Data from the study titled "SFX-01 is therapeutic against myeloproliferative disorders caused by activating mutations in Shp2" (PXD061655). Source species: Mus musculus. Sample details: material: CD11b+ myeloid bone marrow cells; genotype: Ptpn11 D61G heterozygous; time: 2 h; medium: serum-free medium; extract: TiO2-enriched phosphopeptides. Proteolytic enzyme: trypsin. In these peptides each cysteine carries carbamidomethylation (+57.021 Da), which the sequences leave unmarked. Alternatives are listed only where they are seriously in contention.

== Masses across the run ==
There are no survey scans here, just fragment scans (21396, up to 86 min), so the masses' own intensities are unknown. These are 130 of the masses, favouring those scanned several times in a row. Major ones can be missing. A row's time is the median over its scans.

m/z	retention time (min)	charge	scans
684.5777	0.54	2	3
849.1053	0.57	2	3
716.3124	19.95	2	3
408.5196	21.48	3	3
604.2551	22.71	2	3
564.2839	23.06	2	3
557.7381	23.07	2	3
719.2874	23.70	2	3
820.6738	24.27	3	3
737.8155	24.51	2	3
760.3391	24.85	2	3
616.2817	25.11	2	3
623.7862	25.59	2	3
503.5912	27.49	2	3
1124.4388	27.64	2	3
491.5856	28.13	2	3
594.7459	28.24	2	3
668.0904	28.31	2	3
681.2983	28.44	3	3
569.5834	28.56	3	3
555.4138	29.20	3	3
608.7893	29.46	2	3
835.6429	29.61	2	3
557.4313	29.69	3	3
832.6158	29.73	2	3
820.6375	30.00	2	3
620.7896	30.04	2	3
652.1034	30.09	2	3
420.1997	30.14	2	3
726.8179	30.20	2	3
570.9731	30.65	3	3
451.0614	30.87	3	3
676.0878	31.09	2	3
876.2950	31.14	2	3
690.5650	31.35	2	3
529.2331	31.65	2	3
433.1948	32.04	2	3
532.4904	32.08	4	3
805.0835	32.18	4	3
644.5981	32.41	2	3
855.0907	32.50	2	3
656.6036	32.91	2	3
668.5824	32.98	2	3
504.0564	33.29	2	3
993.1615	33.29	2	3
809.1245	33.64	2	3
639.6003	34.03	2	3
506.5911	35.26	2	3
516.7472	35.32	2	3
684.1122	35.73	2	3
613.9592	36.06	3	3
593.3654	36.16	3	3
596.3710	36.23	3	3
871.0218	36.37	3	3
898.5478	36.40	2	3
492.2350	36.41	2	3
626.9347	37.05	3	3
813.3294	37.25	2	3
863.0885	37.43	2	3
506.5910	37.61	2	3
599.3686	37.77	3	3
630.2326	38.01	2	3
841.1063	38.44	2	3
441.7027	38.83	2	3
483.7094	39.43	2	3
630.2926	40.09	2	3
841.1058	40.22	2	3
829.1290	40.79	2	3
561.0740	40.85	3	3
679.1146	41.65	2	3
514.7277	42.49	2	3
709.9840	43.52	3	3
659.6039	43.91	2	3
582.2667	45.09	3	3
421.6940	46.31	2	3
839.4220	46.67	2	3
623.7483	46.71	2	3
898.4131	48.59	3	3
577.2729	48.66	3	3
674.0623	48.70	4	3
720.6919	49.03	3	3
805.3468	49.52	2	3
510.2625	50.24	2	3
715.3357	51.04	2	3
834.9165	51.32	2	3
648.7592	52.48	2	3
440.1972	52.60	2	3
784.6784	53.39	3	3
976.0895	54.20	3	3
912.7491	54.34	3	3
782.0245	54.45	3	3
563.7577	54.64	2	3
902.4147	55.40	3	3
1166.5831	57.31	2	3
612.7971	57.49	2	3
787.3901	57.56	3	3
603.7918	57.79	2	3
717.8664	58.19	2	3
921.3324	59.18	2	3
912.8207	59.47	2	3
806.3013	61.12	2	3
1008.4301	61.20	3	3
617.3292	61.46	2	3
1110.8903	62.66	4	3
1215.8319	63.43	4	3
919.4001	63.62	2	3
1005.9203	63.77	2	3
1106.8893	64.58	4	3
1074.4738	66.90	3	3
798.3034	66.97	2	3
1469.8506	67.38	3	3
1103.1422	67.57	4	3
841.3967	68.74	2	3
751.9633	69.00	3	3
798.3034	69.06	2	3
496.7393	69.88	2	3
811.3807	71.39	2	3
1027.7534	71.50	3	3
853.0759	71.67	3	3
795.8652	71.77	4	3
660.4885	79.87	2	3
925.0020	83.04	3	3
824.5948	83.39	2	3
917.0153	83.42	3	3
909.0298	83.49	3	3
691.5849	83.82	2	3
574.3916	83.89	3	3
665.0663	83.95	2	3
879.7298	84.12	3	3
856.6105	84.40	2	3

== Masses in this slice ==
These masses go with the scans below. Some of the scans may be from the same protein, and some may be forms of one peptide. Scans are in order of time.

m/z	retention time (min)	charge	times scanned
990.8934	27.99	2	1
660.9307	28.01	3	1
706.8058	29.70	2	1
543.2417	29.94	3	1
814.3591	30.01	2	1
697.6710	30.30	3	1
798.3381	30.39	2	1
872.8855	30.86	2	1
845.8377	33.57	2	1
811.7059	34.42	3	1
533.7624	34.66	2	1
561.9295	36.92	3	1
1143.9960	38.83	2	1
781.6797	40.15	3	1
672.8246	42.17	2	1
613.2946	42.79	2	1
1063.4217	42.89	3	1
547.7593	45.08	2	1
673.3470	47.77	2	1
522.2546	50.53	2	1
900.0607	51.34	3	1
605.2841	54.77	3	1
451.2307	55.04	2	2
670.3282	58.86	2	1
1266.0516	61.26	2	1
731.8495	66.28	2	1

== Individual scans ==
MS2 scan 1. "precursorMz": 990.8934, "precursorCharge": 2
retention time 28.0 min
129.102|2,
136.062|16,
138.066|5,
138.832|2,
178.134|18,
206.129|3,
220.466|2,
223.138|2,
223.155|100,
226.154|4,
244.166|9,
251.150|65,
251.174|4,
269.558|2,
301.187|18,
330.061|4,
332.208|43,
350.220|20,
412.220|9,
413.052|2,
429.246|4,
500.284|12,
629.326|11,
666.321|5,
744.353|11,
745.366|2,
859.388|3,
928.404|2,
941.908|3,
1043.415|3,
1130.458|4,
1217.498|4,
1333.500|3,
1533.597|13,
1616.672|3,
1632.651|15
Peptide call: HIVSNDSSDS(ph)DDEAQGPK
Confidence in the match: 65%
Runners-up: HIVSNDSS(ph)DSDDEAQGPK (prob. 25%); HIVSNDS(ph)SDSDDEAQGPK (prob. 5%)
The fragments leave the site open.
From: Cytosolic phospholipase A2 (Pla2g4a, P47713)
Peak annotations under the best match:
129.102|2 = y1-18,
136.062|16 = ?,
138.066|5 = ?,
138.832|2 = ?,
178.134|18 = ?,
206.129|3 = ?,
220.466|2 = ?,
223.138|2 = ?,
223.155|100 = a2,
226.154|4 = y2-18,
244.166|9 = y2,
251.150|65 = b2,
251.174|4 = ?,
269.558|2 = ?,
301.187|18 = y3,
330.061|4 = ?,
332.208|43 = b3-18,
350.220|20 = b3,
412.220|9 = y4-17,
413.052|2 = ?,
429.246|4 = y4,
500.284|12 = y5,
629.326|11 = y6,
666.321|5 = b6,
744.353|11 = y7,
745.366|2 = ?,
859.388|3 = y8,
928.404|2 = y9-98,
941.908|3 = prec-98^2+,
1043.415|3 = ?,
1130.458|4 = y11-98,
1217.498|4 = y12-98,
1333.500|3 = ?,
1533.597|13 = y15-98,
1616.672|3 = ?,
1632.651|15 = y16-98

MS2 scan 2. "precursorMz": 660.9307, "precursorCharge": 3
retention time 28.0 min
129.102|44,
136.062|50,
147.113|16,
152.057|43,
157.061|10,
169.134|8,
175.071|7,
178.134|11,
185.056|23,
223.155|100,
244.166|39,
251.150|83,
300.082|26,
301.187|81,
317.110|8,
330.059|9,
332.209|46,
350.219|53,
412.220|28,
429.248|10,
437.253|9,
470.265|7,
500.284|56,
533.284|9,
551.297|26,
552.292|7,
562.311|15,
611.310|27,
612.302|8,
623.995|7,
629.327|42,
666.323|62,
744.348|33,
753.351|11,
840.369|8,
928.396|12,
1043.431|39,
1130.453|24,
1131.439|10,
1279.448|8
Peptide call: HIVSNDSSDS(ph)DDEAQGPK
Confidence in the match: 90%
Runners-up: HIVSNDSS(ph)DSDDEAQGPK (prob. 10%)
The fragments leave the site open.
From: Cytosolic phospholipase A2 (Pla2g4a, P47713)
Peak annotations under the best match:
129.102|44 = y1-18,
136.062|50 = ?,
147.113|16 = y1,
152.057|43 = ?,
157.061|10 = internal SS-18,
169.134|8 = ?,
175.071|7 = internal SS,
178.134|11 = ?,
185.056|23 = ?,
223.155|100 = a2,
244.166|39 = y2,
251.150|83 = b2,
300.082|26 = ?,
301.187|81 = y3,
317.110|8 = internal SND,
330.059|9 = ?,
332.209|46 = b3-18,
350.219|53 = b3,
412.220|28 = y4-17,
429.248|10 = y4,
437.253|9 = b4,
470.265|7 = ?,
500.284|56 = y5,
533.284|9 = b5-18,
551.297|26 = b5,
552.292|7 = ?,
562.311|15 = ?,
611.310|27 = y6-18,
612.302|8 = y6-17,
623.995|7 = ?,
629.327|42 = y6,
666.323|62 = b6,
744.348|33 = y7,
753.351|11 = b7,
840.369|8 = ?,
928.396|12 = y9-98,
1043.431|39 = y10-98,
1130.453|24 = y11-98,
1131.439|10 = ?,
1279.448|8 = ?

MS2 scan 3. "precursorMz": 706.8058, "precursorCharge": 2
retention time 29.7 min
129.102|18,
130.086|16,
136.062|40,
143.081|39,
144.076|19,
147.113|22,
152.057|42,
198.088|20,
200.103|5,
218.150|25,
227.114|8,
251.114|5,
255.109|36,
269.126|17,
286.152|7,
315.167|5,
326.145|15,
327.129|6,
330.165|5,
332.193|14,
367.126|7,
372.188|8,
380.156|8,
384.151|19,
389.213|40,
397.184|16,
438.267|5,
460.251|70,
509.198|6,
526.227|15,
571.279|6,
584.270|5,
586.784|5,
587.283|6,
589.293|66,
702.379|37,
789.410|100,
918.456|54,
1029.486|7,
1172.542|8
Peptide call: AAGS(ph)QESLEAGNAK
Confidence in the match: 99%
Runners-up: none found
From: Sister chromatid cohesion protein PDS5 homolog A (Pds5a, Q6A026)
Peak annotations:
129.102|18 = y1-18,
130.086|16 = y1-17,
136.062|40 = ?,
143.081|39 = b2,
144.076|19 = ?,
147.113|22 = y1,
152.057|42 = ?,
198.088|20 = ?,
200.103|5 = b3,
218.150|25 = y2,
227.114|8 = ?,
251.114|5 = ?,
255.109|36 = ?,
269.126|17 = b4-98,
286.152|7 = ?,
315.167|5 = y3-17,
326.145|15 = ?,
327.129|6 = ?,
330.165|5 = internal ESL,
332.193|14 = y3,
367.126|7 = ?,
372.188|8 = y4-17,
380.156|8 = ?,
384.151|19 = ?,
389.213|40 = y4,
397.184|16 = b5-98,
438.267|5 = ?,
460.251|70 = y5,
509.198|6 = ?,
526.227|15 = b6-98,
571.279|6 = y6-18,
584.270|5 = ?,
586.784|5 = y12-98^2+,
587.283|6 = y12-98^2+ M+1,
589.293|66 = y6,
702.379|37 = y7,
789.410|100 = y8,
918.456|54 = y9,
1029.486|7 = y10-17,
1172.542|8 = ?

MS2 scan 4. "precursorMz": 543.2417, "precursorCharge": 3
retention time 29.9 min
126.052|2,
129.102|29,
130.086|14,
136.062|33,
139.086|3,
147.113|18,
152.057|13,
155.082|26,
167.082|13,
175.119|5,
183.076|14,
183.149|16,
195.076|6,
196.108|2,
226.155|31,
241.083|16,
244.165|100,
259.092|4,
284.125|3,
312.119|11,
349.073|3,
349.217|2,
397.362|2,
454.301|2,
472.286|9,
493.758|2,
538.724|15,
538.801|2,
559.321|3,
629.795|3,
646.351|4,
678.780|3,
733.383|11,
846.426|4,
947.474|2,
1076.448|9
Peptide call: (pyro)-QAEEESHRGS(ph)PIPK
Confidence in the match: 80%
Runners-up: (pyro)-QAEEES(ph)HRGSPIPK (prob. 10%)
The fragments leave the site open.
From: Deoxynucleotidyltransferase terminal-interacting protein 1 (Dnttip1, Q99LB0)
Peak annotations under the best match:
126.052|2 = ?,
129.102|29 = y1-18,
130.086|14 = y1-17,
136.062|33 = ?,
139.086|3 = ?,
147.113|18 = y1,
152.057|13 = ?,
155.082|26 = a2,
167.082|13 = ?,
175.119|5 = ?,
183.076|14 = b2,
183.149|16 = ?,
195.076|6 = ?,
196.108|2 = ?,
226.155|31 = y2-18,
241.083|16 = internal EE-18,
244.165|100 = y2,
259.092|4 = internal EE,
284.125|3 = a3,
312.119|11 = b3,
349.073|3 = ?,
349.217|2 = ?,
397.362|2 = ?,
454.301|2 = y4,
472.286|9 = ?,
493.758|2 = ?,
538.724|15 = b10-98^2+,
538.801|2 = ?,
559.321|3 = ?,
629.795|3 = ?,
646.351|4 = ?,
678.780|3 = ?,
733.383|11 = ?,
846.426|4 = ?,
947.474|2 = ?,
1076.448|9 = b10-98

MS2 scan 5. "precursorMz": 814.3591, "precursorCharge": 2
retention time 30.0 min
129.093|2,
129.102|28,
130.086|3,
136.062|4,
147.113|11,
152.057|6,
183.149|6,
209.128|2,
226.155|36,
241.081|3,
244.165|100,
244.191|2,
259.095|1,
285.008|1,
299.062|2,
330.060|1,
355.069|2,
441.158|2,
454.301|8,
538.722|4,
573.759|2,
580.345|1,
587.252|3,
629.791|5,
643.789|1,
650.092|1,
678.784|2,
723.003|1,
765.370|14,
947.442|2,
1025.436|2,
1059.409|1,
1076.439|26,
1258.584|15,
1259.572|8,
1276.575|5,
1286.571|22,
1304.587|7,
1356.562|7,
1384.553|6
Peptide call: (pyro)-QAEEESHRGS(ph)PIPK
Confidence in the match: 85%
Runners-up: none found
From: Deoxynucleotidyltransferase terminal-interacting protein 1 (Dnttip1, Q99LB0)
Peak annotations:
129.093|2 = ?,
129.102|28 = y1-18,
130.086|3 = y1-17,
136.062|4 = ?,
147.113|11 = y1,
152.057|6 = ?,
183.149|6 = ?,
209.128|2 = ?,
226.155|36 = y2-18,
241.081|3 = ?,
244.165|100 = y2,
244.191|2 = ?,
259.095|1 = ?,
285.008|1 = ?,
299.062|2 = ?,
330.060|1 = ?,
355.069|2 = ?,
441.158|2 = b4,
454.301|8 = y4,
538.722|4 = b10-98^2+,
573.759|2 = ?,
580.345|1 = y6-98,
587.252|3 = b11-98^2+,
629.791|5 = ?,
643.789|1 = b12-98^2+,
650.092|1 = ?,
678.784|2 = ?,
723.003|1 = ?,
765.370|14 = prec-98^2+,
947.442|2 = ?,
1025.436|2 = ?,
1059.409|1 = ?,
1076.439|26 = b10-98,
1258.584|15 = ?,
1259.572|8 = ?,
1276.575|5 = ?,
1286.571|22 = b12-98,
1304.587|7 = ?,
1356.562|7 = a12,
1384.553|6 = b12

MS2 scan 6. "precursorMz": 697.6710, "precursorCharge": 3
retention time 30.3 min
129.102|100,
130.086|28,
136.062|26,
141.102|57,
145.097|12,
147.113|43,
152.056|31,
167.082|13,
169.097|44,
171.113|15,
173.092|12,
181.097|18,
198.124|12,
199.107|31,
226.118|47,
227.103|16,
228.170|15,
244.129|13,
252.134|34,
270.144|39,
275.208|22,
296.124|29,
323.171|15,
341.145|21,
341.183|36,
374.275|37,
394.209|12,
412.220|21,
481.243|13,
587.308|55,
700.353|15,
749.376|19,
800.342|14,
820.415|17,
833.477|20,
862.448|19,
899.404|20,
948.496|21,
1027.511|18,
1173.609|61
Peptide call: APTAALS(ph)PEPQDSKEDVKK
Confidence in the match: 99%
Runners-up: none found
From: Scaffold attachment factor B1 (Safb, D3YXK2) (or a close relative)
Peak annotations:
129.102|100 = y1-18,
130.086|28 = y1-17,
136.062|26 = ?,
141.102|57 = a2,
145.097|12 = internal TA-28,
147.113|43 = y1,
152.056|31 = ?,
167.082|13 = ?,
169.097|44 = b2,
171.113|15 = internal PT-28,
173.092|12 = internal TA,
181.097|18 = internal PT-18,
198.124|12 = internal PQ-28,
199.107|31 = internal PT,
226.118|47 = internal PQ,
227.103|16 = internal PE,
228.170|15 = internal VK,
244.129|13 = internal TAA,
252.134|34 = b3-18,
270.144|39 = b3,
275.208|22 = y2,
296.124|29 = ?,
323.171|15 = b4-18,
341.145|21 = internal PQD,
341.183|36 = b4,
374.275|37 = y3,
394.209|12 = b5-18,
412.220|21 = b5,
481.243|13 = ?,
587.308|55 = y10^2+,
700.353|15 = y12^2+,
749.376|19 = ?,
800.342|14 = ?,
820.415|17 = b9-98,
833.477|20 = y7,
862.448|19 = y16-98^2+,
899.404|20 = ?,
948.496|21 = y8,
1027.511|18 = ?,
1173.609|61 = y10

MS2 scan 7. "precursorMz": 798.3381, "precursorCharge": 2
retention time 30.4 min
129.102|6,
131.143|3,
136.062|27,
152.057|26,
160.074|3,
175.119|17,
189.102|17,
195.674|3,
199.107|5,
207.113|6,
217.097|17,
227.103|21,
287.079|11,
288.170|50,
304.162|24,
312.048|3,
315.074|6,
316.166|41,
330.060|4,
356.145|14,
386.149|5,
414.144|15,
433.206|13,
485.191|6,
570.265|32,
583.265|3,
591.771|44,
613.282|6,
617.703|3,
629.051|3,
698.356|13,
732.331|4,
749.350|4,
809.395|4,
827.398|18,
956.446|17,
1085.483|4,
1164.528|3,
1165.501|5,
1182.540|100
Peptide call: S(ph)FVPEEEKHEER
Confidence in the match: 99%
Runners-up: none found
From: PHD finger protein 14 (Phf14, Q9D4H9)
Peak annotations:
129.102|6 = ?,
131.143|3 = ?,
136.062|27 = ?,
152.057|26 = ?,
160.074|3 = ?,
175.119|17 = y1,
189.102|17 = ?,
195.674|3 = ?,
199.107|5 = internal PE-28,
207.113|6 = ?,
217.097|17 = b2-98,
227.103|21 = internal PE,
287.079|11 = a2,
288.170|50 = ?,
304.162|24 = y2,
312.048|3 = ?,
315.074|6 = b2,
316.166|41 = b3-98,
330.060|4 = ?,
356.145|14 = internal PEE,
386.149|5 = a3,
414.144|15 = b3,
433.206|13 = y3,
485.191|6 = internal PEEE,
570.265|32 = y4,
583.265|3 = y9-17^2+,
591.771|44 = y9^2+,
613.282|6 = internal PEEEK,
617.703|3 = ?,
629.051|3 = ?,
698.356|13 = y5,
732.331|4 = ?,
749.350|4 = prec-98^2+,
809.395|4 = y6-18,
827.398|18 = y6,
956.446|17 = y7,
1085.483|4 = y8,
1164.528|3 = y9-18,
1165.501|5 = y9-17,
1182.540|100 = y9

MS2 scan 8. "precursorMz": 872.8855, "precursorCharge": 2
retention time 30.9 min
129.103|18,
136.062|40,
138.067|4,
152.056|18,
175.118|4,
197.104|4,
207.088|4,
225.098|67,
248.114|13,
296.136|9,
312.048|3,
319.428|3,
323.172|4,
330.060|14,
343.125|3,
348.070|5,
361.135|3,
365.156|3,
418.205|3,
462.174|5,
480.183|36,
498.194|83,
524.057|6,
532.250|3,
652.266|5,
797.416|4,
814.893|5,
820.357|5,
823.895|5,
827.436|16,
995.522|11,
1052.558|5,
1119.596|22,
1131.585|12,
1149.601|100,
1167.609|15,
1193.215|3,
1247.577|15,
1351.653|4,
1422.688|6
Peptide call: HSASDPGPAPVVNSS(ph)SR
Confidence in the match: 35%
Runners-up: HSASDPGPAPVVNS(ph)SSR (prob. 35%); HSASDPGPAPVVNSSS(ph)R (prob. 30%)
The fragments leave the site open.
From: Transport and Golgi organization protein 1 homolog (Mia3, Q8BI84)
Peak annotations under the best match:
129.103|18 = ?,
136.062|40 = ?,
138.067|4 = ?,
152.056|18 = ?,
175.118|4 = y1,
197.104|4 = a2,
207.088|4 = b2-18,
225.098|67 = b2,
248.114|13 = ?,
296.136|9 = b3,
312.048|3 = ?,
319.428|3 = ?,
323.172|4 = internal PGPA,
330.060|14 = ?,
343.125|3 = ?,
348.070|5 = ?,
361.135|3 = internal SASD,
365.156|3 = b4-18,
418.205|3 = y4-98,
462.174|5 = ?,
480.183|36 = b5-18,
498.194|83 = b5,
524.057|6 = ?,
532.250|3 = y5-98,
652.266|5 = b7,
797.416|4 = ?,
814.893|5 = ?,
820.357|5 = b9,
823.895|5 = prec-98^2+,
827.436|16 = y8-98,
995.522|11 = y10-98,
1052.558|5 = ?,
1119.596|22 = ?,
1131.585|12 = ?,
1149.601|100 = y12-98,
1167.609|15 = ?,
1193.215|3 = ?,
1247.577|15 = y12,
1351.653|4 = y14-98,
1422.688|6 = y15-98

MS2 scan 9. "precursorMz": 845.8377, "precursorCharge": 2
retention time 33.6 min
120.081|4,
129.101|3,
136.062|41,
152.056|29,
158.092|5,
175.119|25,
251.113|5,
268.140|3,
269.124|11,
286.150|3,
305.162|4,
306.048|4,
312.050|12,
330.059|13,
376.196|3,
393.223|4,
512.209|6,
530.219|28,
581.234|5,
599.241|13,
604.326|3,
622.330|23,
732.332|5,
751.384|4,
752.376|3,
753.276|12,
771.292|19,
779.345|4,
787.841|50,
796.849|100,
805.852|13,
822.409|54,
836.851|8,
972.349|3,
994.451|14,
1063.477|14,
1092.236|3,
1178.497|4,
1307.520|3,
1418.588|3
Peptide call: EREDS(ph)GDAETQAFR
Confidence in the match: 99%
Runners-up: none found
From: Bromodomain-containing protein 7 (Brd7, O88665)
Peak annotations:
120.081|4 = immonium F,
129.101|3 = ?,
136.062|41 = ?,
152.056|29 = ?,
158.092|5 = y1-17,
175.119|25 = y1,
251.113|5 = ?,
268.140|3 = b2-18,
269.124|11 = b2-17,
286.150|3 = b2,
305.162|4 = y2-17,
306.048|4 = ?,
312.050|12 = ?,
330.059|13 = ?,
376.196|3 = y3-17,
393.223|4 = y3,
512.209|6 = b4-18,
530.219|28 = b4,
581.234|5 = y10^2+,
599.241|13 = b5-98,
604.326|3 = y5-18,
622.330|23 = y5,
732.332|5 = y13-98^2+,
751.384|4 = y6,
752.376|3 = ?,
753.276|12 = ?,
771.292|19 = b7-98,
779.345|4 = ?,
787.841|50 = ?,
796.849|100 = prec-98^2+,
805.852|13 = ?,
822.409|54 = y7,
836.851|8 = ?,
972.349|3 = ?,
994.451|14 = y9,
1063.477|14 = y10-98,
1092.236|3 = ?,
1178.497|4 = y11-98,
1307.520|3 = ?,
1418.588|3 = b13-98

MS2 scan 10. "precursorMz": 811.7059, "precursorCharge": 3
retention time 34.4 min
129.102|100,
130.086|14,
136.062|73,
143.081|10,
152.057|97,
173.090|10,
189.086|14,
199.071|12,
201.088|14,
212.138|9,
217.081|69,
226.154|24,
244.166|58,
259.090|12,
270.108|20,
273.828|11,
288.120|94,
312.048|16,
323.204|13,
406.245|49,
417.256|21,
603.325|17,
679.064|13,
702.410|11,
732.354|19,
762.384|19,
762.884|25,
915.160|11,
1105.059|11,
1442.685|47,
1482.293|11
Peptide call: SEAAEPPKT(ph)PPPSCDSTNVAVAK
Confidence in the match: 40%
Runners-up: SEAAEPPKTPPPSCDS(ph)TNVAVAK (prob. 10%); SEAAEPPKTPPPS(ph)CDSTNVAVAK (prob. 5%)
The fragments leave the site open.
From: N-lysine methyltransferase KMT5A (Kmt5a, Q2YDW7), if the peptide is right
Peak annotations under the best match:
129.102|100 = y1-18,
130.086|14 = y1-17,
136.062|73 = ?,
143.081|10 = ?,
152.057|97 = ?,
173.090|10 = ?,
189.086|14 = a2,
199.071|12 = b2-18,
201.088|14 = ?,
212.138|9 = ?,
217.081|69 = b2,
226.154|24 = ?,
244.166|58 = y5^2+,
259.090|12 = ?,
270.108|20 = b3-18,
273.828|11 = ?,
288.120|94 = b3,
312.048|16 = ?,
323.204|13 = internal PPK,
406.245|49 = ?,
417.256|21 = ?,
603.325|17 = ?,
679.064|13 = ?,
702.410|11 = y7,
732.354|19 = ?,
762.384|19 = ?,
762.884|25 = ?,
915.160|11 = ?,
1105.059|11 = ?,
1442.685|47 = y14,
1482.293|11 = ?

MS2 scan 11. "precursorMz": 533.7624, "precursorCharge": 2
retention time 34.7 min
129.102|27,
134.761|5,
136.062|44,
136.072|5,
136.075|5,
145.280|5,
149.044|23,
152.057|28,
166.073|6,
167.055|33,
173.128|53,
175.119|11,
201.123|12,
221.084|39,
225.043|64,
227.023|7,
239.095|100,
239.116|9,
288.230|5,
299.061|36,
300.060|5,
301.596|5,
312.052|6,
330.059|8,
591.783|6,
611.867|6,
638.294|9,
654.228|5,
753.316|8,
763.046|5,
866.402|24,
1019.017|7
Peptide call: TVIDYNGER
Confidence in the match: 75%
Runners-up: none found
From: Protein disulfide-isomerase (P4hb, P09103), if the peptide is right
Peak annotations:
129.102|27 = ?,
134.761|5 = ?,
136.062|44 = ?,
136.072|5 = ?,
136.075|5 = immonium Y,
145.280|5 = ?,
149.044|23 = ?,
152.057|28 = ?,
166.073|6 = ?,
167.055|33 = ?,
173.128|53 = a2,
175.119|11 = y1,
201.123|12 = b2,
221.084|39 = ?,
225.043|64 = ?,
227.023|7 = ?,
239.095|100 = ?,
239.116|9 = ?,
288.230|5 = ?,
299.061|36 = ?,
300.060|5 = ?,
301.596|5 = ?,
312.052|6 = ?,
330.059|8 = ?,
591.783|6 = ?,
611.867|6 = ?,
638.294|9 = y5,
654.228|5 = ?,
753.316|8 = y6,
763.046|5 = ?,
866.402|24 = y7,
1019.017|7 = ?

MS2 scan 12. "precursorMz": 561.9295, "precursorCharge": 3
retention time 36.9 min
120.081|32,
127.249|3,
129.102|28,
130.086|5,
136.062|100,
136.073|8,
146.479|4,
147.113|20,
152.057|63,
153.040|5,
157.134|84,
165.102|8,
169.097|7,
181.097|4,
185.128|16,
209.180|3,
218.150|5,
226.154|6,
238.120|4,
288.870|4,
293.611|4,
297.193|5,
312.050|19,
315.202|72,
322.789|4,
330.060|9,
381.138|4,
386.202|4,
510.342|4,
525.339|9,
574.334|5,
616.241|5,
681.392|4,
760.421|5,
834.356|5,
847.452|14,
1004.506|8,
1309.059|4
Peptide call: ALNAET(ph)PKSS(ph)PLPAK
Confidence in the match: 80%
Runners-up: ALNAET(ph)PKS(ph)SPLPAK (prob. 15%)
The fragments leave the site open.
From: 7SK snRNA methylphosphate capping enzyme (Mepce, Q8K3A9)
Peak annotations under the best match:
120.081|32 = ?,
127.249|3 = ?,
129.102|28 = y1-18,
130.086|5 = y1-17,
136.062|100 = ?,
136.073|8 = ?,
146.479|4 = ?,
147.113|20 = y1,
152.057|63 = ?,
153.040|5 = ?,
157.134|84 = a2,
165.102|8 = ?,
169.097|7 = ?,
181.097|4 = ?,
185.128|16 = b2,
209.180|3 = ?,
218.150|5 = y2,
226.154|6 = ?,
238.120|4 = ?,
288.870|4 = ?,
293.611|4 = ?,
297.193|5 = y3-18,
312.050|19 = ?,
315.202|72 = y3,
322.789|4 = ?,
330.060|9 = ?,
381.138|4 = ?,
386.202|4 = ?,
510.342|4 = ?,
525.339|9 = y5,
574.334|5 = ?,
616.241|5 = ?,
681.392|4 = y7-98,
760.421|5 = ?,
834.356|5 = ?,
847.452|14 = ?,
1004.506|8 = ?,
1309.059|4 = ?

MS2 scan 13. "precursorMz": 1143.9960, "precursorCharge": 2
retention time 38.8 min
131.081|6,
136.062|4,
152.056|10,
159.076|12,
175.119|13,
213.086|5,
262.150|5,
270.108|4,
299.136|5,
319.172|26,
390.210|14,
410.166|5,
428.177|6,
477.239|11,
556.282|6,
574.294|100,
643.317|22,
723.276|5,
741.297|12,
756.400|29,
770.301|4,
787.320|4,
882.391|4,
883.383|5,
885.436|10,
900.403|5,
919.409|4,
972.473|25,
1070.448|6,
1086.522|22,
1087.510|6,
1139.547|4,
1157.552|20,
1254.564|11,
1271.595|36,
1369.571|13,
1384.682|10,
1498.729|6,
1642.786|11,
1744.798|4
Peptide call: SAGTETGSNINANSELS(ph)PSAGSR
Confidence in the match: 99%
Runners-up: none found
From: Sister chromatid cohesion protein PDS5 homolog A (Pds5a, Q6A026)
Peak annotations:
131.081|6 = a2,
136.062|4 = ?,
152.056|10 = ?,
159.076|12 = b2,
175.119|13 = y1,
213.086|5 = ?,
262.150|5 = y2,
270.108|4 = ?,
299.136|5 = b4-18,
319.172|26 = y3,
390.210|14 = y4,
410.166|5 = ?,
428.177|6 = b5-18,
477.239|11 = y5,
556.282|6 = y6-18,
574.294|100 = y6,
643.317|22 = y7-98,
723.276|5 = y7-18,
741.297|12 = y7,
756.400|29 = y8-98,
770.301|4 = ?,
787.320|4 = b9-18,
882.391|4 = ?,
883.383|5 = ?,
885.436|10 = y9-98,
900.403|5 = b10-18,
919.409|4 = ?,
972.473|25 = y10-98,
1070.448|6 = y10,
1086.522|22 = y11-98,
1087.510|6 = ?,
1139.547|4 = ?,
1157.552|20 = y12-98,
1254.564|11 = ?,
1271.595|36 = y13-98,
1369.571|13 = y13,
1384.682|10 = y14-98,
1498.729|6 = y15-98,
1642.786|11 = y17-98,
1744.798|4 = ?

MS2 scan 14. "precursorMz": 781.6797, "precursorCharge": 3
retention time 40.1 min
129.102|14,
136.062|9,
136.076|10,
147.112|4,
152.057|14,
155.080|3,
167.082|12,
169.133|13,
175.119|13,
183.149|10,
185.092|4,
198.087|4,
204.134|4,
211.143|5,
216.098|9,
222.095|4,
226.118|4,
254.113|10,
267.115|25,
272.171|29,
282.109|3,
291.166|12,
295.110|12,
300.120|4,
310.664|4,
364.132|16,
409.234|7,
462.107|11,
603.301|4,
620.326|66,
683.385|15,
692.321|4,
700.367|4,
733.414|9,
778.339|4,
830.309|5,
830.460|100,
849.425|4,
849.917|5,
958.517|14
Peptide call: MYS(ph)PSPSDGPASQQPLPNHPR
Confidence in the match: 90%
Runners-up: MYSPS(ph)PSDGPASQQPLPNHPR (prob. 5%)
The fragments leave the site open.
From: Protein transport protein Sec16A (Sec16a, E9QAT4)
Peak annotations under the best match:
129.102|14 = ?,
136.062|9 = ?,
136.076|10 = immonium Y,
147.112|4 = ?,
152.057|14 = ?,
155.080|3 = internal GP,
167.082|12 = internal PS-18,
169.133|13 = ?,
175.119|13 = y1,
183.149|10 = internal PL-28,
185.092|4 = internal PS,
198.087|4 = internal SQ-18,
204.134|4 = ?,
211.143|5 = internal PL,
216.098|9 = internal SQ,
222.095|4 = ?,
226.118|4 = internal QP,
254.113|10 = ?,
267.115|25 = a2,
272.171|29 = y2,
282.109|3 = internal PSD-18,
291.166|12 = ?,
295.110|12 = b2,
300.120|4 = internal PSD,
310.664|4 = y5^2+,
364.132|16 = b3-98,
409.234|7 = y3,
462.107|11 = b3,
603.301|4 = y5-17,
620.326|66 = y5,
683.385|15 = ?,
692.321|4 = ?,
700.367|4 = ?,
733.414|9 = y6,
778.339|4 = ?,
830.309|5 = ?,
830.460|100 = y7,
849.425|4 = y16^2+,
849.917|5 = ?,
958.517|14 = y8

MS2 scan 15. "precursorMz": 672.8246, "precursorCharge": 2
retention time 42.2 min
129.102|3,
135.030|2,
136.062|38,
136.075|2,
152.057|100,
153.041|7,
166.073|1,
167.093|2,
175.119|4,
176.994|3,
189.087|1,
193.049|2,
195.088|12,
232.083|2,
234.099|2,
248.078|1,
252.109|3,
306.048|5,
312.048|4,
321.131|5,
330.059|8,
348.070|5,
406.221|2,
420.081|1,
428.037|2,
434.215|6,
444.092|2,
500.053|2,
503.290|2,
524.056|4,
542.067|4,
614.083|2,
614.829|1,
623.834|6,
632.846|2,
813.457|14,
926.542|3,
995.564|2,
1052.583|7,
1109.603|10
Peptide call: HGGS(ph)LPNVSQLR
Confidence in the match: 99%
Runners-up: none found
From: CREB-regulated transcription coactivator 3 (Crtc3, Q91X84)
Peak annotations:
129.102|3 = ?,
135.030|2 = ?,
136.062|38 = ?,
136.075|2 = ?,
152.057|100 = ?,
153.041|7 = ?,
166.073|1 = ?,
167.093|2 = a2,
175.119|4 = y1,
176.994|3 = ?,
189.087|1 = ?,
193.049|2 = ?,
195.088|12 = b2,
232.083|2 = ?,
234.099|2 = b3-18,
248.078|1 = ?,
252.109|3 = b3,
306.048|5 = ?,
312.048|4 = ?,
321.131|5 = b4-98,
330.059|8 = ?,
348.070|5 = ?,
406.221|2 = ?,
420.081|1 = ?,
428.037|2 = ?,
434.215|6 = b5-98,
444.092|2 = ?,
500.053|2 = ?,
503.290|2 = y4,
524.056|4 = ?,
542.067|4 = ?,
614.083|2 = ?,
614.829|1 = ?,
623.834|6 = prec-98^2+,
632.846|2 = ?,
813.457|14 = y7,
926.542|3 = y8,
995.564|2 = y9-98,
1052.583|7 = y10-98,
1109.603|10 = y11-98

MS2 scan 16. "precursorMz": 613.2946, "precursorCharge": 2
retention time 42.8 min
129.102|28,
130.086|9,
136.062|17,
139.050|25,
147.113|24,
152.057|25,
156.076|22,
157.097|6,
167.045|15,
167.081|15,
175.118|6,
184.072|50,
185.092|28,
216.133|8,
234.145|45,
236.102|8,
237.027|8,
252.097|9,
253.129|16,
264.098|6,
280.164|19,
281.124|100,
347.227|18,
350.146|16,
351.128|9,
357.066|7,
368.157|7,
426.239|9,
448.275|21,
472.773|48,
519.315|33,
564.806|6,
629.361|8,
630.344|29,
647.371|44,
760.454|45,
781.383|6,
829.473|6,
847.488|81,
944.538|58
Peptide call: S(ph)NPSIQATLSK
Confidence in the match: 99%
Runners-up: none found
From: CREB-regulated transcription coactivator 3 (Crtc3, Q91X84)
Peak annotations:
129.102|28 = y1-18,
130.086|9 = y1-17,
136.062|17 = ?,
139.050|25 = ?,
147.113|24 = y1,
152.057|25 = ?,
156.076|22 = ?,
157.097|6 = internal PS-28,
167.045|15 = ?,
167.081|15 = internal PS-18,
175.118|6 = ?,
184.072|50 = b2-98,
185.092|28 = internal PS,
216.133|8 = y2-18,
234.145|45 = y2,
236.102|8 = ?,
237.027|8 = ?,
252.097|9 = ?,
253.129|16 = ?,
264.098|6 = ?,
280.164|19 = ?,
281.124|100 = b3-98,
347.227|18 = y3,
350.146|16 = ?,
351.128|9 = ?,
357.066|7 = ?,
368.157|7 = b4-98,
426.239|9 = ?,
448.275|21 = y4,
472.773|48 = y9^2+,
519.315|33 = y5,
564.806|6 = ?,
629.361|8 = y6-18,
630.344|29 = y6-17,
647.371|44 = y6,
760.454|45 = y7,
781.383|6 = b8-98,
829.473|6 = y8-18,
847.488|81 = y8,
944.538|58 = y9

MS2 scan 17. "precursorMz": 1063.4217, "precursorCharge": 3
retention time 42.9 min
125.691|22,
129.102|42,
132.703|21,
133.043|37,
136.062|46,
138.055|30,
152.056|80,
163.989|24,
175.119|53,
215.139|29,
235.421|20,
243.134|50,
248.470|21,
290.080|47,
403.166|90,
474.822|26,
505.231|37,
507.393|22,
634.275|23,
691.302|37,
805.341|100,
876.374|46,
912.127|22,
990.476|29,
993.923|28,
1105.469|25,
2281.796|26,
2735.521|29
Peptide call: LECELESEDPDKGGNES(ph)DDLANGETGGDR
Confidence in the match: 70%
Runners-up: LECELES(ph)EDPDKGGNESDDLANGETGGDR (prob. 20%)
The fragments leave the site open.
From: Transport and Golgi organization protein 1 homolog (Mia3, Q8BI84)
Peak annotations under the best match:
125.691|22 = ?,
129.102|42 = ?,
132.703|21 = ?,
133.043|37 = immonium C(cam),
136.062|46 = ?,
138.055|30 = ?,
152.056|80 = ?,
163.989|24 = ?,
175.119|53 = y1,
215.139|29 = a2,
235.421|20 = ?,
243.134|50 = b2,
248.470|21 = ?,
290.080|47 = internal EC,
403.166|90 = b3,
474.822|26 = ?,
505.231|37 = y5,
507.393|22 = ?,
634.275|23 = y6,
691.302|37 = y7,
805.341|100 = y8,
876.374|46 = y9,
912.127|22 = ?,
990.476|29 = ?,
993.923|28 = ?,
1105.469|25 = ?,
2281.796|26 = ?,
2735.521|29 = ?

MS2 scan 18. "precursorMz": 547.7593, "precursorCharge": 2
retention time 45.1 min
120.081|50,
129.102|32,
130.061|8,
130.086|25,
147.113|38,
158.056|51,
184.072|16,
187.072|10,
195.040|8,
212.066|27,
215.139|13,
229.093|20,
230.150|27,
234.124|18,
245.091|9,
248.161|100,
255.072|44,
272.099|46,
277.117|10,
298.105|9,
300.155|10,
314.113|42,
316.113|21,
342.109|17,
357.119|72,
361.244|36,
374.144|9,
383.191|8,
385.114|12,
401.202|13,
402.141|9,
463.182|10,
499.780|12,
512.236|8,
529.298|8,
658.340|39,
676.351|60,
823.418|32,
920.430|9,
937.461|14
Peptide call: (carb)-NNFEGEITK
Confidence in the match: 90%
Runners-up: none found
From: Protein disulfide-isomerase (P4hb, P09103)
Peak annotations:
120.081|50 = immonium F,
129.102|32 = y1-18,
130.061|8 = a1,
130.086|25 = y1-17,
147.113|38 = y1,
158.056|51 = b1,
184.072|16 = ?,
187.072|10 = internal EG,
195.040|8 = ?,
212.066|27 = ?,
215.139|13 = internal IT,
229.093|20 = ?,
230.150|27 = y2-18,
234.124|18 = ?,
245.091|9 = ?,
248.161|100 = y2,
255.072|44 = b2-17,
272.099|46 = b2,
277.117|10 = internal FE,
298.105|9 = internal EGE-18,
300.155|10 = internal GEI,
314.113|42 = ?,
316.113|21 = internal EGE,
342.109|17 = ?,
357.119|72 = ?,
361.244|36 = y3,
374.144|9 = ?,
383.191|8 = ?,
385.114|12 = ?,
401.202|13 = internal GEIT,
402.141|9 = b3-17,
463.182|10 = internal FEGE,
499.780|12 = ?,
512.236|8 = ?,
529.298|8 = y5-18,
658.340|39 = y6-18,
676.351|60 = y6,
823.418|32 = y7,
920.430|9 = y8-17,
937.461|14 = y8

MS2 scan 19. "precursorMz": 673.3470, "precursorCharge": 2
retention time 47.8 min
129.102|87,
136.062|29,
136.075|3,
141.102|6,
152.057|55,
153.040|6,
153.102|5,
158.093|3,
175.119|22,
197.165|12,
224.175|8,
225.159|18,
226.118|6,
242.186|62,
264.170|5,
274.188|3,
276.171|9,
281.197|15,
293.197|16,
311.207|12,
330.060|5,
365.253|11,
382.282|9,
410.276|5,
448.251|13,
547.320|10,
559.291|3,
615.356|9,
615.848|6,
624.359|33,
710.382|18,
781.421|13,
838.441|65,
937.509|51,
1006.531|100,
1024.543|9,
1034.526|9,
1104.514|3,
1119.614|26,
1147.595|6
Peptide call: KLS(ph)VGAYVSSVR
Confidence in the match: 99%
Runners-up: none found
From: SEC23-interacting protein (Sec23ip, Q6NZC7)
Peak annotations:
129.102|87 = ?,
136.062|29 = ?,
136.075|3 = immonium Y,
141.102|6 = ?,
152.057|55 = ?,
153.040|6 = ?,
153.102|5 = ?,
158.093|3 = y1-17,
175.119|22 = y1,
197.165|12 = ?,
224.175|8 = b2-18,
225.159|18 = b2-17,
226.118|6 = ?,
242.186|62 = b2,
264.170|5 = ?,
274.188|3 = y2,
276.171|9 = ?,
281.197|15 = ?,
293.197|16 = ?,
311.207|12 = b3-98,
330.060|5 = ?,
365.253|11 = ?,
382.282|9 = ?,
410.276|5 = b4-98,
448.251|13 = y4,
547.320|10 = y5,
559.291|3 = ?,
615.356|9 = ?,
615.848|6 = ?,
624.359|33 = prec-98^2+,
710.382|18 = y6,
781.421|13 = y7,
838.441|65 = y8,
937.509|51 = y9,
1006.531|100 = y10-98,
1024.543|9 = ?,
1034.526|9 = ?,
1104.514|3 = y10,
1119.614|26 = y11-98,
1147.595|6 = ?

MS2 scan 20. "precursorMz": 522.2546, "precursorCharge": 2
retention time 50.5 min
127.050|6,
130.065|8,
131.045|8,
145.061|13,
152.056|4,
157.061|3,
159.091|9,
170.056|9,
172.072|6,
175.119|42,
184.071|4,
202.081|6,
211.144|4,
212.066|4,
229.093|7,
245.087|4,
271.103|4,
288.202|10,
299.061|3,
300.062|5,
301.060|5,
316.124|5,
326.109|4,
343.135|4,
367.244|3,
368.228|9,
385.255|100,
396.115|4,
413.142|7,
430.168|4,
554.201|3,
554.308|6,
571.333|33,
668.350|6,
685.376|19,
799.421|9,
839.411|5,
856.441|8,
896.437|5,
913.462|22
Peptide call: (carb)-SGGNNWPLR
Confidence in the match: 90%
Runners-up: none found
From: Arylsulfatase B (Arsb, P50429)
Peak annotations:
127.050|6 = ?,
130.065|8 = ?,
131.045|8 = b1,
145.061|13 = ?,
152.056|4 = ?,
157.061|3 = ?,
159.091|9 = immonium W,
170.056|9 = b2-18,
172.072|6 = internal GN,
175.119|42 = y1,
184.071|4 = ?,
202.081|6 = ?,
211.144|4 = internal PL,
212.066|4 = ?,
229.093|7 = internal NN,
245.087|4 = b3,
271.103|4 = ?,
288.202|10 = y2,
299.061|3 = ?,
300.062|5 = ?,
301.060|5 = ?,
316.124|5 = ?,
326.109|4 = ?,
343.135|4 = internal GGNN,
367.244|3 = y3-18,
368.228|9 = y3-17,
385.255|100 = y3,
396.115|4 = ?,
413.142|7 = ?,
430.168|4 = ?,
554.201|3 = ?,
554.308|6 = y4-17,
571.333|33 = y4,
668.350|6 = y5-17,
685.376|19 = y5,
799.421|9 = y6,
839.411|5 = y7-17,
856.441|8 = y7,
896.437|5 = y8-17,
913.462|22 = y8

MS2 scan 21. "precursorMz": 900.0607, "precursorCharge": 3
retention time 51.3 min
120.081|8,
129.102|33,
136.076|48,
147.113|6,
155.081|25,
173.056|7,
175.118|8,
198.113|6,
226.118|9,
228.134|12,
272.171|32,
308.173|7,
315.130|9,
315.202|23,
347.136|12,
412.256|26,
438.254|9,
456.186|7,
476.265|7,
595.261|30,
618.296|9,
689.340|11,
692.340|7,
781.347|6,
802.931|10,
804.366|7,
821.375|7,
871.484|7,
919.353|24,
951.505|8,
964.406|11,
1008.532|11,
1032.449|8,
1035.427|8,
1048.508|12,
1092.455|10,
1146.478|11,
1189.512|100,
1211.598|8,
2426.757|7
Peptide call: VAHVS(ph)SEELNYSLPGACDASCVPR
Confidence in the match: 60%
Runners-up: VAHVSS(ph)EELNYSLPGACDASCVPR (prob. 35%)
The fragments leave the site open.
From: Tyrosine-protein phosphatase non-receptor type 22 (Ptpn22, P29352)
Peak annotations under the best match:
120.081|8 = ?,
129.102|33 = ?,
136.076|48 = immonium Y,
147.113|6 = ?,
155.081|25 = internal PG,
173.056|7 = ?,
175.118|8 = y1,
198.113|6 = ?,
226.118|9 = internal PGA,
228.134|12 = internal LN,
272.171|32 = y2,
308.173|7 = b3,
315.130|9 = ?,
315.202|23 = ?,
347.136|12 = internal SCV,
412.256|26 = ?,
438.254|9 = ?,
456.186|7 = ?,
476.265|7 = b5-98,
595.261|30 = y11^2+,
618.296|9 = y5,
689.340|11 = y6,
692.340|7 = b7-98,
781.347|6 = ?,
802.931|10 = ?,
804.366|7 = y7,
821.375|7 = b8-98,
871.484|7 = ?,
919.353|24 = b8,
951.505|8 = ?,
964.406|11 = y8,
1008.532|11 = ?,
1032.449|8 = b9,
1035.427|8 = y9,
1048.508|12 = b10-98,
1092.455|10 = y10,
1146.478|11 = b10,
1189.512|100 = y11,
1211.598|8 = ?,
2426.757|7 = ?

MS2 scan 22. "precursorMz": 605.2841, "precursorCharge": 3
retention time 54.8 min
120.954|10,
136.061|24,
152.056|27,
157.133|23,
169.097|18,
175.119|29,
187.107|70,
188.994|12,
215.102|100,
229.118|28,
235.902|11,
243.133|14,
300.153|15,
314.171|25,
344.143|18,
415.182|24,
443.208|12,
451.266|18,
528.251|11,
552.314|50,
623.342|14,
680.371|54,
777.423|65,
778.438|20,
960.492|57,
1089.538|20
Peptide call: VDVEALENS(ph)PGATYIR
Confidence in the match: 99%
Runners-up: none found
From: Signal recognition particle subunit SRP72 (Srp72, F8VQC1)
Peak annotations:
120.954|10 = ?,
136.061|24 = ?,
152.056|27 = ?,
157.133|23 = ?,
169.097|18 = ?,
175.119|29 = y1,
187.107|70 = a2,
188.994|12 = ?,
215.102|100 = b2,
229.118|28 = internal VE,
235.902|11 = ?,
243.133|14 = internal LE,
300.153|15 = internal VEA,
314.171|25 = b3,
344.143|18 = internal DVE,
415.182|24 = internal DVEA,
443.208|12 = b4,
451.266|18 = y3,
528.251|11 = ?,
552.314|50 = y4,
623.342|14 = ?,
680.371|54 = y6,
777.423|65 = y7,
778.438|20 = ?,
960.492|57 = y9-98,
1089.538|20 = y10-98

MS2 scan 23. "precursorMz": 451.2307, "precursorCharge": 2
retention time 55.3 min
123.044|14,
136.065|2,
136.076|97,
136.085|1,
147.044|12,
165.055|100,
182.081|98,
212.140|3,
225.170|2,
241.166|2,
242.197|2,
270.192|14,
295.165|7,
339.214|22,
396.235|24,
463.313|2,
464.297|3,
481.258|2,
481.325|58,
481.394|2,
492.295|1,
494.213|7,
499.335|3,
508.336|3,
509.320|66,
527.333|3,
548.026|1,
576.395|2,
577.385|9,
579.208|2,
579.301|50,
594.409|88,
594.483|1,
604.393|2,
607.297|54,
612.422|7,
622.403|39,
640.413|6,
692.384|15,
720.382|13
Peptide call: RIS(ph)GLIY
Confidence in the match: 99%
Runners-up: none found
From: Histone H4 (H4c1, P62806)
Peak annotations:
123.044|14 = ?,
136.065|2 = ?,
136.076|97 = immonium Y,
136.085|1 = ?,
147.044|12 = ?,
165.055|100 = ?,
182.081|98 = y1,
212.140|3 = ?,
225.170|2 = ?,
241.166|2 = ?,
242.197|2 = a2,
270.192|14 = b2,
295.165|7 = y2,
339.214|22 = b3-98,
396.235|24 = b4-98,
463.313|2 = ?,
464.297|3 = ?,
481.258|2 = ?,
481.325|58 = ?,
481.394|2 = ?,
492.295|1 = ?,
494.213|7 = b4,
499.335|3 = ?,
508.336|3 = ?,
509.320|66 = b5-98,
527.333|3 = ?,
548.026|1 = ?,
576.395|2 = ?,
577.385|9 = ?,
579.208|2 = ?,
579.301|50 = a5,
594.409|88 = ?,
594.483|1 = ?,
604.393|2 = ?,
607.297|54 = b5,
612.422|7 = ?,
622.403|39 = b6-98,
640.413|6 = ?,
692.384|15 = a6,
720.382|13 = b6

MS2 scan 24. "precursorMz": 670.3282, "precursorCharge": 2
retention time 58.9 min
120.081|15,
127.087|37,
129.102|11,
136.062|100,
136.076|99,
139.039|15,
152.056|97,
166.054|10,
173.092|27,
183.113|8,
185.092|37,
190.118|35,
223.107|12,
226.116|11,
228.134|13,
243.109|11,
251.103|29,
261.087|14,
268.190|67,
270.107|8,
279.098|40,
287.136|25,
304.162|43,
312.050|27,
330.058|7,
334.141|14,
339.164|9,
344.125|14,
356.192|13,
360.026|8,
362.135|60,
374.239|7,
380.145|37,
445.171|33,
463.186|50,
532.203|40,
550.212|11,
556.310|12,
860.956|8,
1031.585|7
Peptide call: no reliable match

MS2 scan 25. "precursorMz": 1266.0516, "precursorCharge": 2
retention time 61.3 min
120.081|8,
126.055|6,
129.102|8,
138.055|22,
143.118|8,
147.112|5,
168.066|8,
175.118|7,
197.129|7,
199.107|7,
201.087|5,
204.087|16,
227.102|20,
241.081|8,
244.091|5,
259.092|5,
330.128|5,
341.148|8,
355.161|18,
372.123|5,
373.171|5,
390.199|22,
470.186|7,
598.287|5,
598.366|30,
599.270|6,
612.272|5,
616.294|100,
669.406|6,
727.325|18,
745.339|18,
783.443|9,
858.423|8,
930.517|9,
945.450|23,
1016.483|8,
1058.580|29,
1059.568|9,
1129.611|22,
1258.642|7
Peptide call: SSSDFTMLQEMEEASLEPENEK
Confidence in the match: 90%
Runners-up: none found
From: Scaffold attachment factor B1 (Safb, D3YXK2)
Peak annotations:
120.081|8 = immonium F,
126.055|6 = ?,
129.102|8 = y1-18,
138.055|22 = ?,
143.118|8 = ?,
147.112|5 = y1,
168.066|8 = ?,
175.118|7 = ?,
197.129|7 = ?,
199.107|7 = internal EP-28,
201.087|5 = internal EA,
204.087|16 = ?,
227.102|20 = internal EP,
241.081|8 = internal EE-18,
244.091|5 = b3-18,
259.092|5 = internal EE,
330.128|5 = internal EEA,
341.148|8 = internal PEN,
355.161|18 = ?,
372.123|5 = ?,
373.171|5 = y3-17,
390.199|22 = y3,
470.186|7 = internal EPEN,
598.287|5 = y5-18,
598.366|30 = ?,
599.270|6 = y5-17,
612.272|5 = ?,
616.294|100 = y5,
669.406|6 = ?,
727.325|18 = y6-18,
745.339|18 = y6,
783.443|9 = ?,
858.423|8 = y7,
930.517|9 = ?,
945.450|23 = y8,
1016.483|8 = y9,
1058.580|29 = ?,
1059.568|9 = ?,
1129.611|22 = ?,
1258.642|7 = ?

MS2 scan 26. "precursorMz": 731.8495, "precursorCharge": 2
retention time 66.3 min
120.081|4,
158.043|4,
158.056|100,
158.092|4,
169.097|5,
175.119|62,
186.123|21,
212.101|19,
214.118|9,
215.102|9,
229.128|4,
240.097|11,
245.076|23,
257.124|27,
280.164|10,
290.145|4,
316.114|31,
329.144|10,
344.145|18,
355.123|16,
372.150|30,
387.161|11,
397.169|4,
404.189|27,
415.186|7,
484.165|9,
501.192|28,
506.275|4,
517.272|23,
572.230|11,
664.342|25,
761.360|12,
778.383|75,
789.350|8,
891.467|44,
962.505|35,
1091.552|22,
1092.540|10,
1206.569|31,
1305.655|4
Peptide call: (carb)-NVDEAINFINDR
Confidence in the match: 85%
Runners-up: none found
From: Aldehyde dehydrogenase family 3 member A2 (Aldh3a2, P47740)
Peak annotations:
120.081|4 = immonium F,
158.043|4 = ?,
158.056|100 = b1,
158.092|4 = y1-17,
169.097|5 = ?,
175.119|62 = y1,
186.123|21 = ?,
212.101|19 = ?,
214.118|9 = ?,
215.102|9 = internal VD,
229.128|4 = a2,
240.097|11 = b2-17,
245.076|23 = internal DE,
257.124|27 = b2,
280.164|10 = ?,
290.145|4 = y2,
316.114|31 = internal DEA,
329.144|10 = ?,
344.145|18 = internal VDE,
355.123|16 = b3-17,
372.150|30 = b3,
387.161|11 = y3-17,
397.169|4 = ?,
404.189|27 = y3,
415.186|7 = ?,
484.165|9 = b4-17,
501.192|28 = b4,
506.275|4 = ?,
517.272|23 = y4,
572.230|11 = b5,
664.342|25 = y5,
761.360|12 = y6-17,
778.383|75 = y6,
789.350|8 = ?,
891.467|44 = y7,
962.505|35 = y8,
1091.552|22 = y9,
1092.540|10 = ?,
1206.569|31 = y10,
1305.655|4 = ?

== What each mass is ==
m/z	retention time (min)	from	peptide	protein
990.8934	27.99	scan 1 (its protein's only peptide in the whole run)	HIVSNDSSDS(ph)DDEAQGPK (site uncertain)	Pla2g4a (rests on one peptide)
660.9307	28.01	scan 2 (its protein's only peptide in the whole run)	HIVSNDSSDS(ph)DDEAQGPK (site uncertain)	Pla2g4a (rests on one peptide)
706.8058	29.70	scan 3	AAGS(ph)QESLEAGNAK	Pds5a
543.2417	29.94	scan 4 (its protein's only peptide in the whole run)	(pyro)-QAEEESHRGS(ph)PIPK (site uncertain)	Dnttip1 (rests on one peptide)
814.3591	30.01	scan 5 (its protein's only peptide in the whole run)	(pyro)-QAEEESHRGS(ph)PIPK	Dnttip1 (rests on one peptide)
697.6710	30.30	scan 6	APTAALS(ph)PEPQDSKEDVKK	Safb (or a close relative)
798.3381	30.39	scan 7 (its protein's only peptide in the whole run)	S(ph)FVPEEEKHEER	Phf14 (rests on one peptide)
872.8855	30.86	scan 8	HSASDPGPAPVVNSS(ph)SR (site uncertain)	Mia3
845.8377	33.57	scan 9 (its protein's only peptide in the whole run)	EREDS(ph)GDAETQAFR	Brd7 (rests on one peptide)
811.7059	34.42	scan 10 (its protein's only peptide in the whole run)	SEAAEPPKT(ph)PPPSCDSTNVAVAK (only a guess)	Kmt5a, if the peptide is right (rests on one peptide)
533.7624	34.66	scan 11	TVIDYNGER (uncertain)	P4hb, if the peptide is right
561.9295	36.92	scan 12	ALNAET(ph)PKSS(ph)PLPAK (site uncertain)	Mepce
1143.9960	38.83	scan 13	SAGTETGSNINANSELS(ph)PSAGSR	Pds5a
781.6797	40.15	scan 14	MYS(ph)PSPSDGPASQQPLPNHPR (site uncertain)	Sec16a
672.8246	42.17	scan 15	HGGS(ph)LPNVSQLR	Crtc3
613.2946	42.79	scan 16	S(ph)NPSIQATLSK	Crtc3
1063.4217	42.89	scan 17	LECELESEDPDKGGNES(ph)DDLANGETGGDR (site uncertain)	Mia3
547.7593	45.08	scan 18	(carb)-NNFEGEITK	P4hb
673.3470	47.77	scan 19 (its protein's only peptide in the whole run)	KLS(ph)VGAYVSSVR	Sec23ip (rests on one peptide)
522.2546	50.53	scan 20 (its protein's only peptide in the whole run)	(carb)-SGGNNWPLR	Arsb (rests on one peptide)
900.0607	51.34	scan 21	VAHVS(ph)SEELNYSLPGACDASCVPR (site uncertain)	Ptpn22
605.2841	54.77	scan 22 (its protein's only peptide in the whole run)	VDVEALENS(ph)PGATYIR	Srp72 (rests on one peptide)
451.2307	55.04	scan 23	RIS(ph)GLIY	H4c1
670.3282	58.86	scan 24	unknown	-
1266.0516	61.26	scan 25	SSSDFTMLQEMEEASLEPENEK	Safb
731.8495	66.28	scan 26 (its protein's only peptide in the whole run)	(carb)-NVDEAINFINDR	Aldh3a2 (rests on one peptide)

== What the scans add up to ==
- Scans 3 and 13: 2 peptides of Sister chromatid cohesion protein PDS5 homolog A (Pds5a, Q6A026). These scans cover residues 1158-1180 and 1297-1310 of its 1332 residues.
- Scans 6 and 25: 2 peptides of Scaffold attachment factor B1 (Safb, D3YXK2). These scans cover residues 195-216 and 360-378 of its 937 residues. 1 of the peptides could also come from a close relative.
- Scans 8 and 17: 2 peptides of Transport and Golgi organization protein 1 homolog (Mia3, Q8BI84). These scans cover residues 1442-1470 and 1751-1767 of its 1930 residues.
- Scans 15 and 16: 2 peptides of CREB-regulated transcription coactivator 3 (Crtc3, Q91X84). These scans cover residues 59-70 and 329-339 of its 619 residues.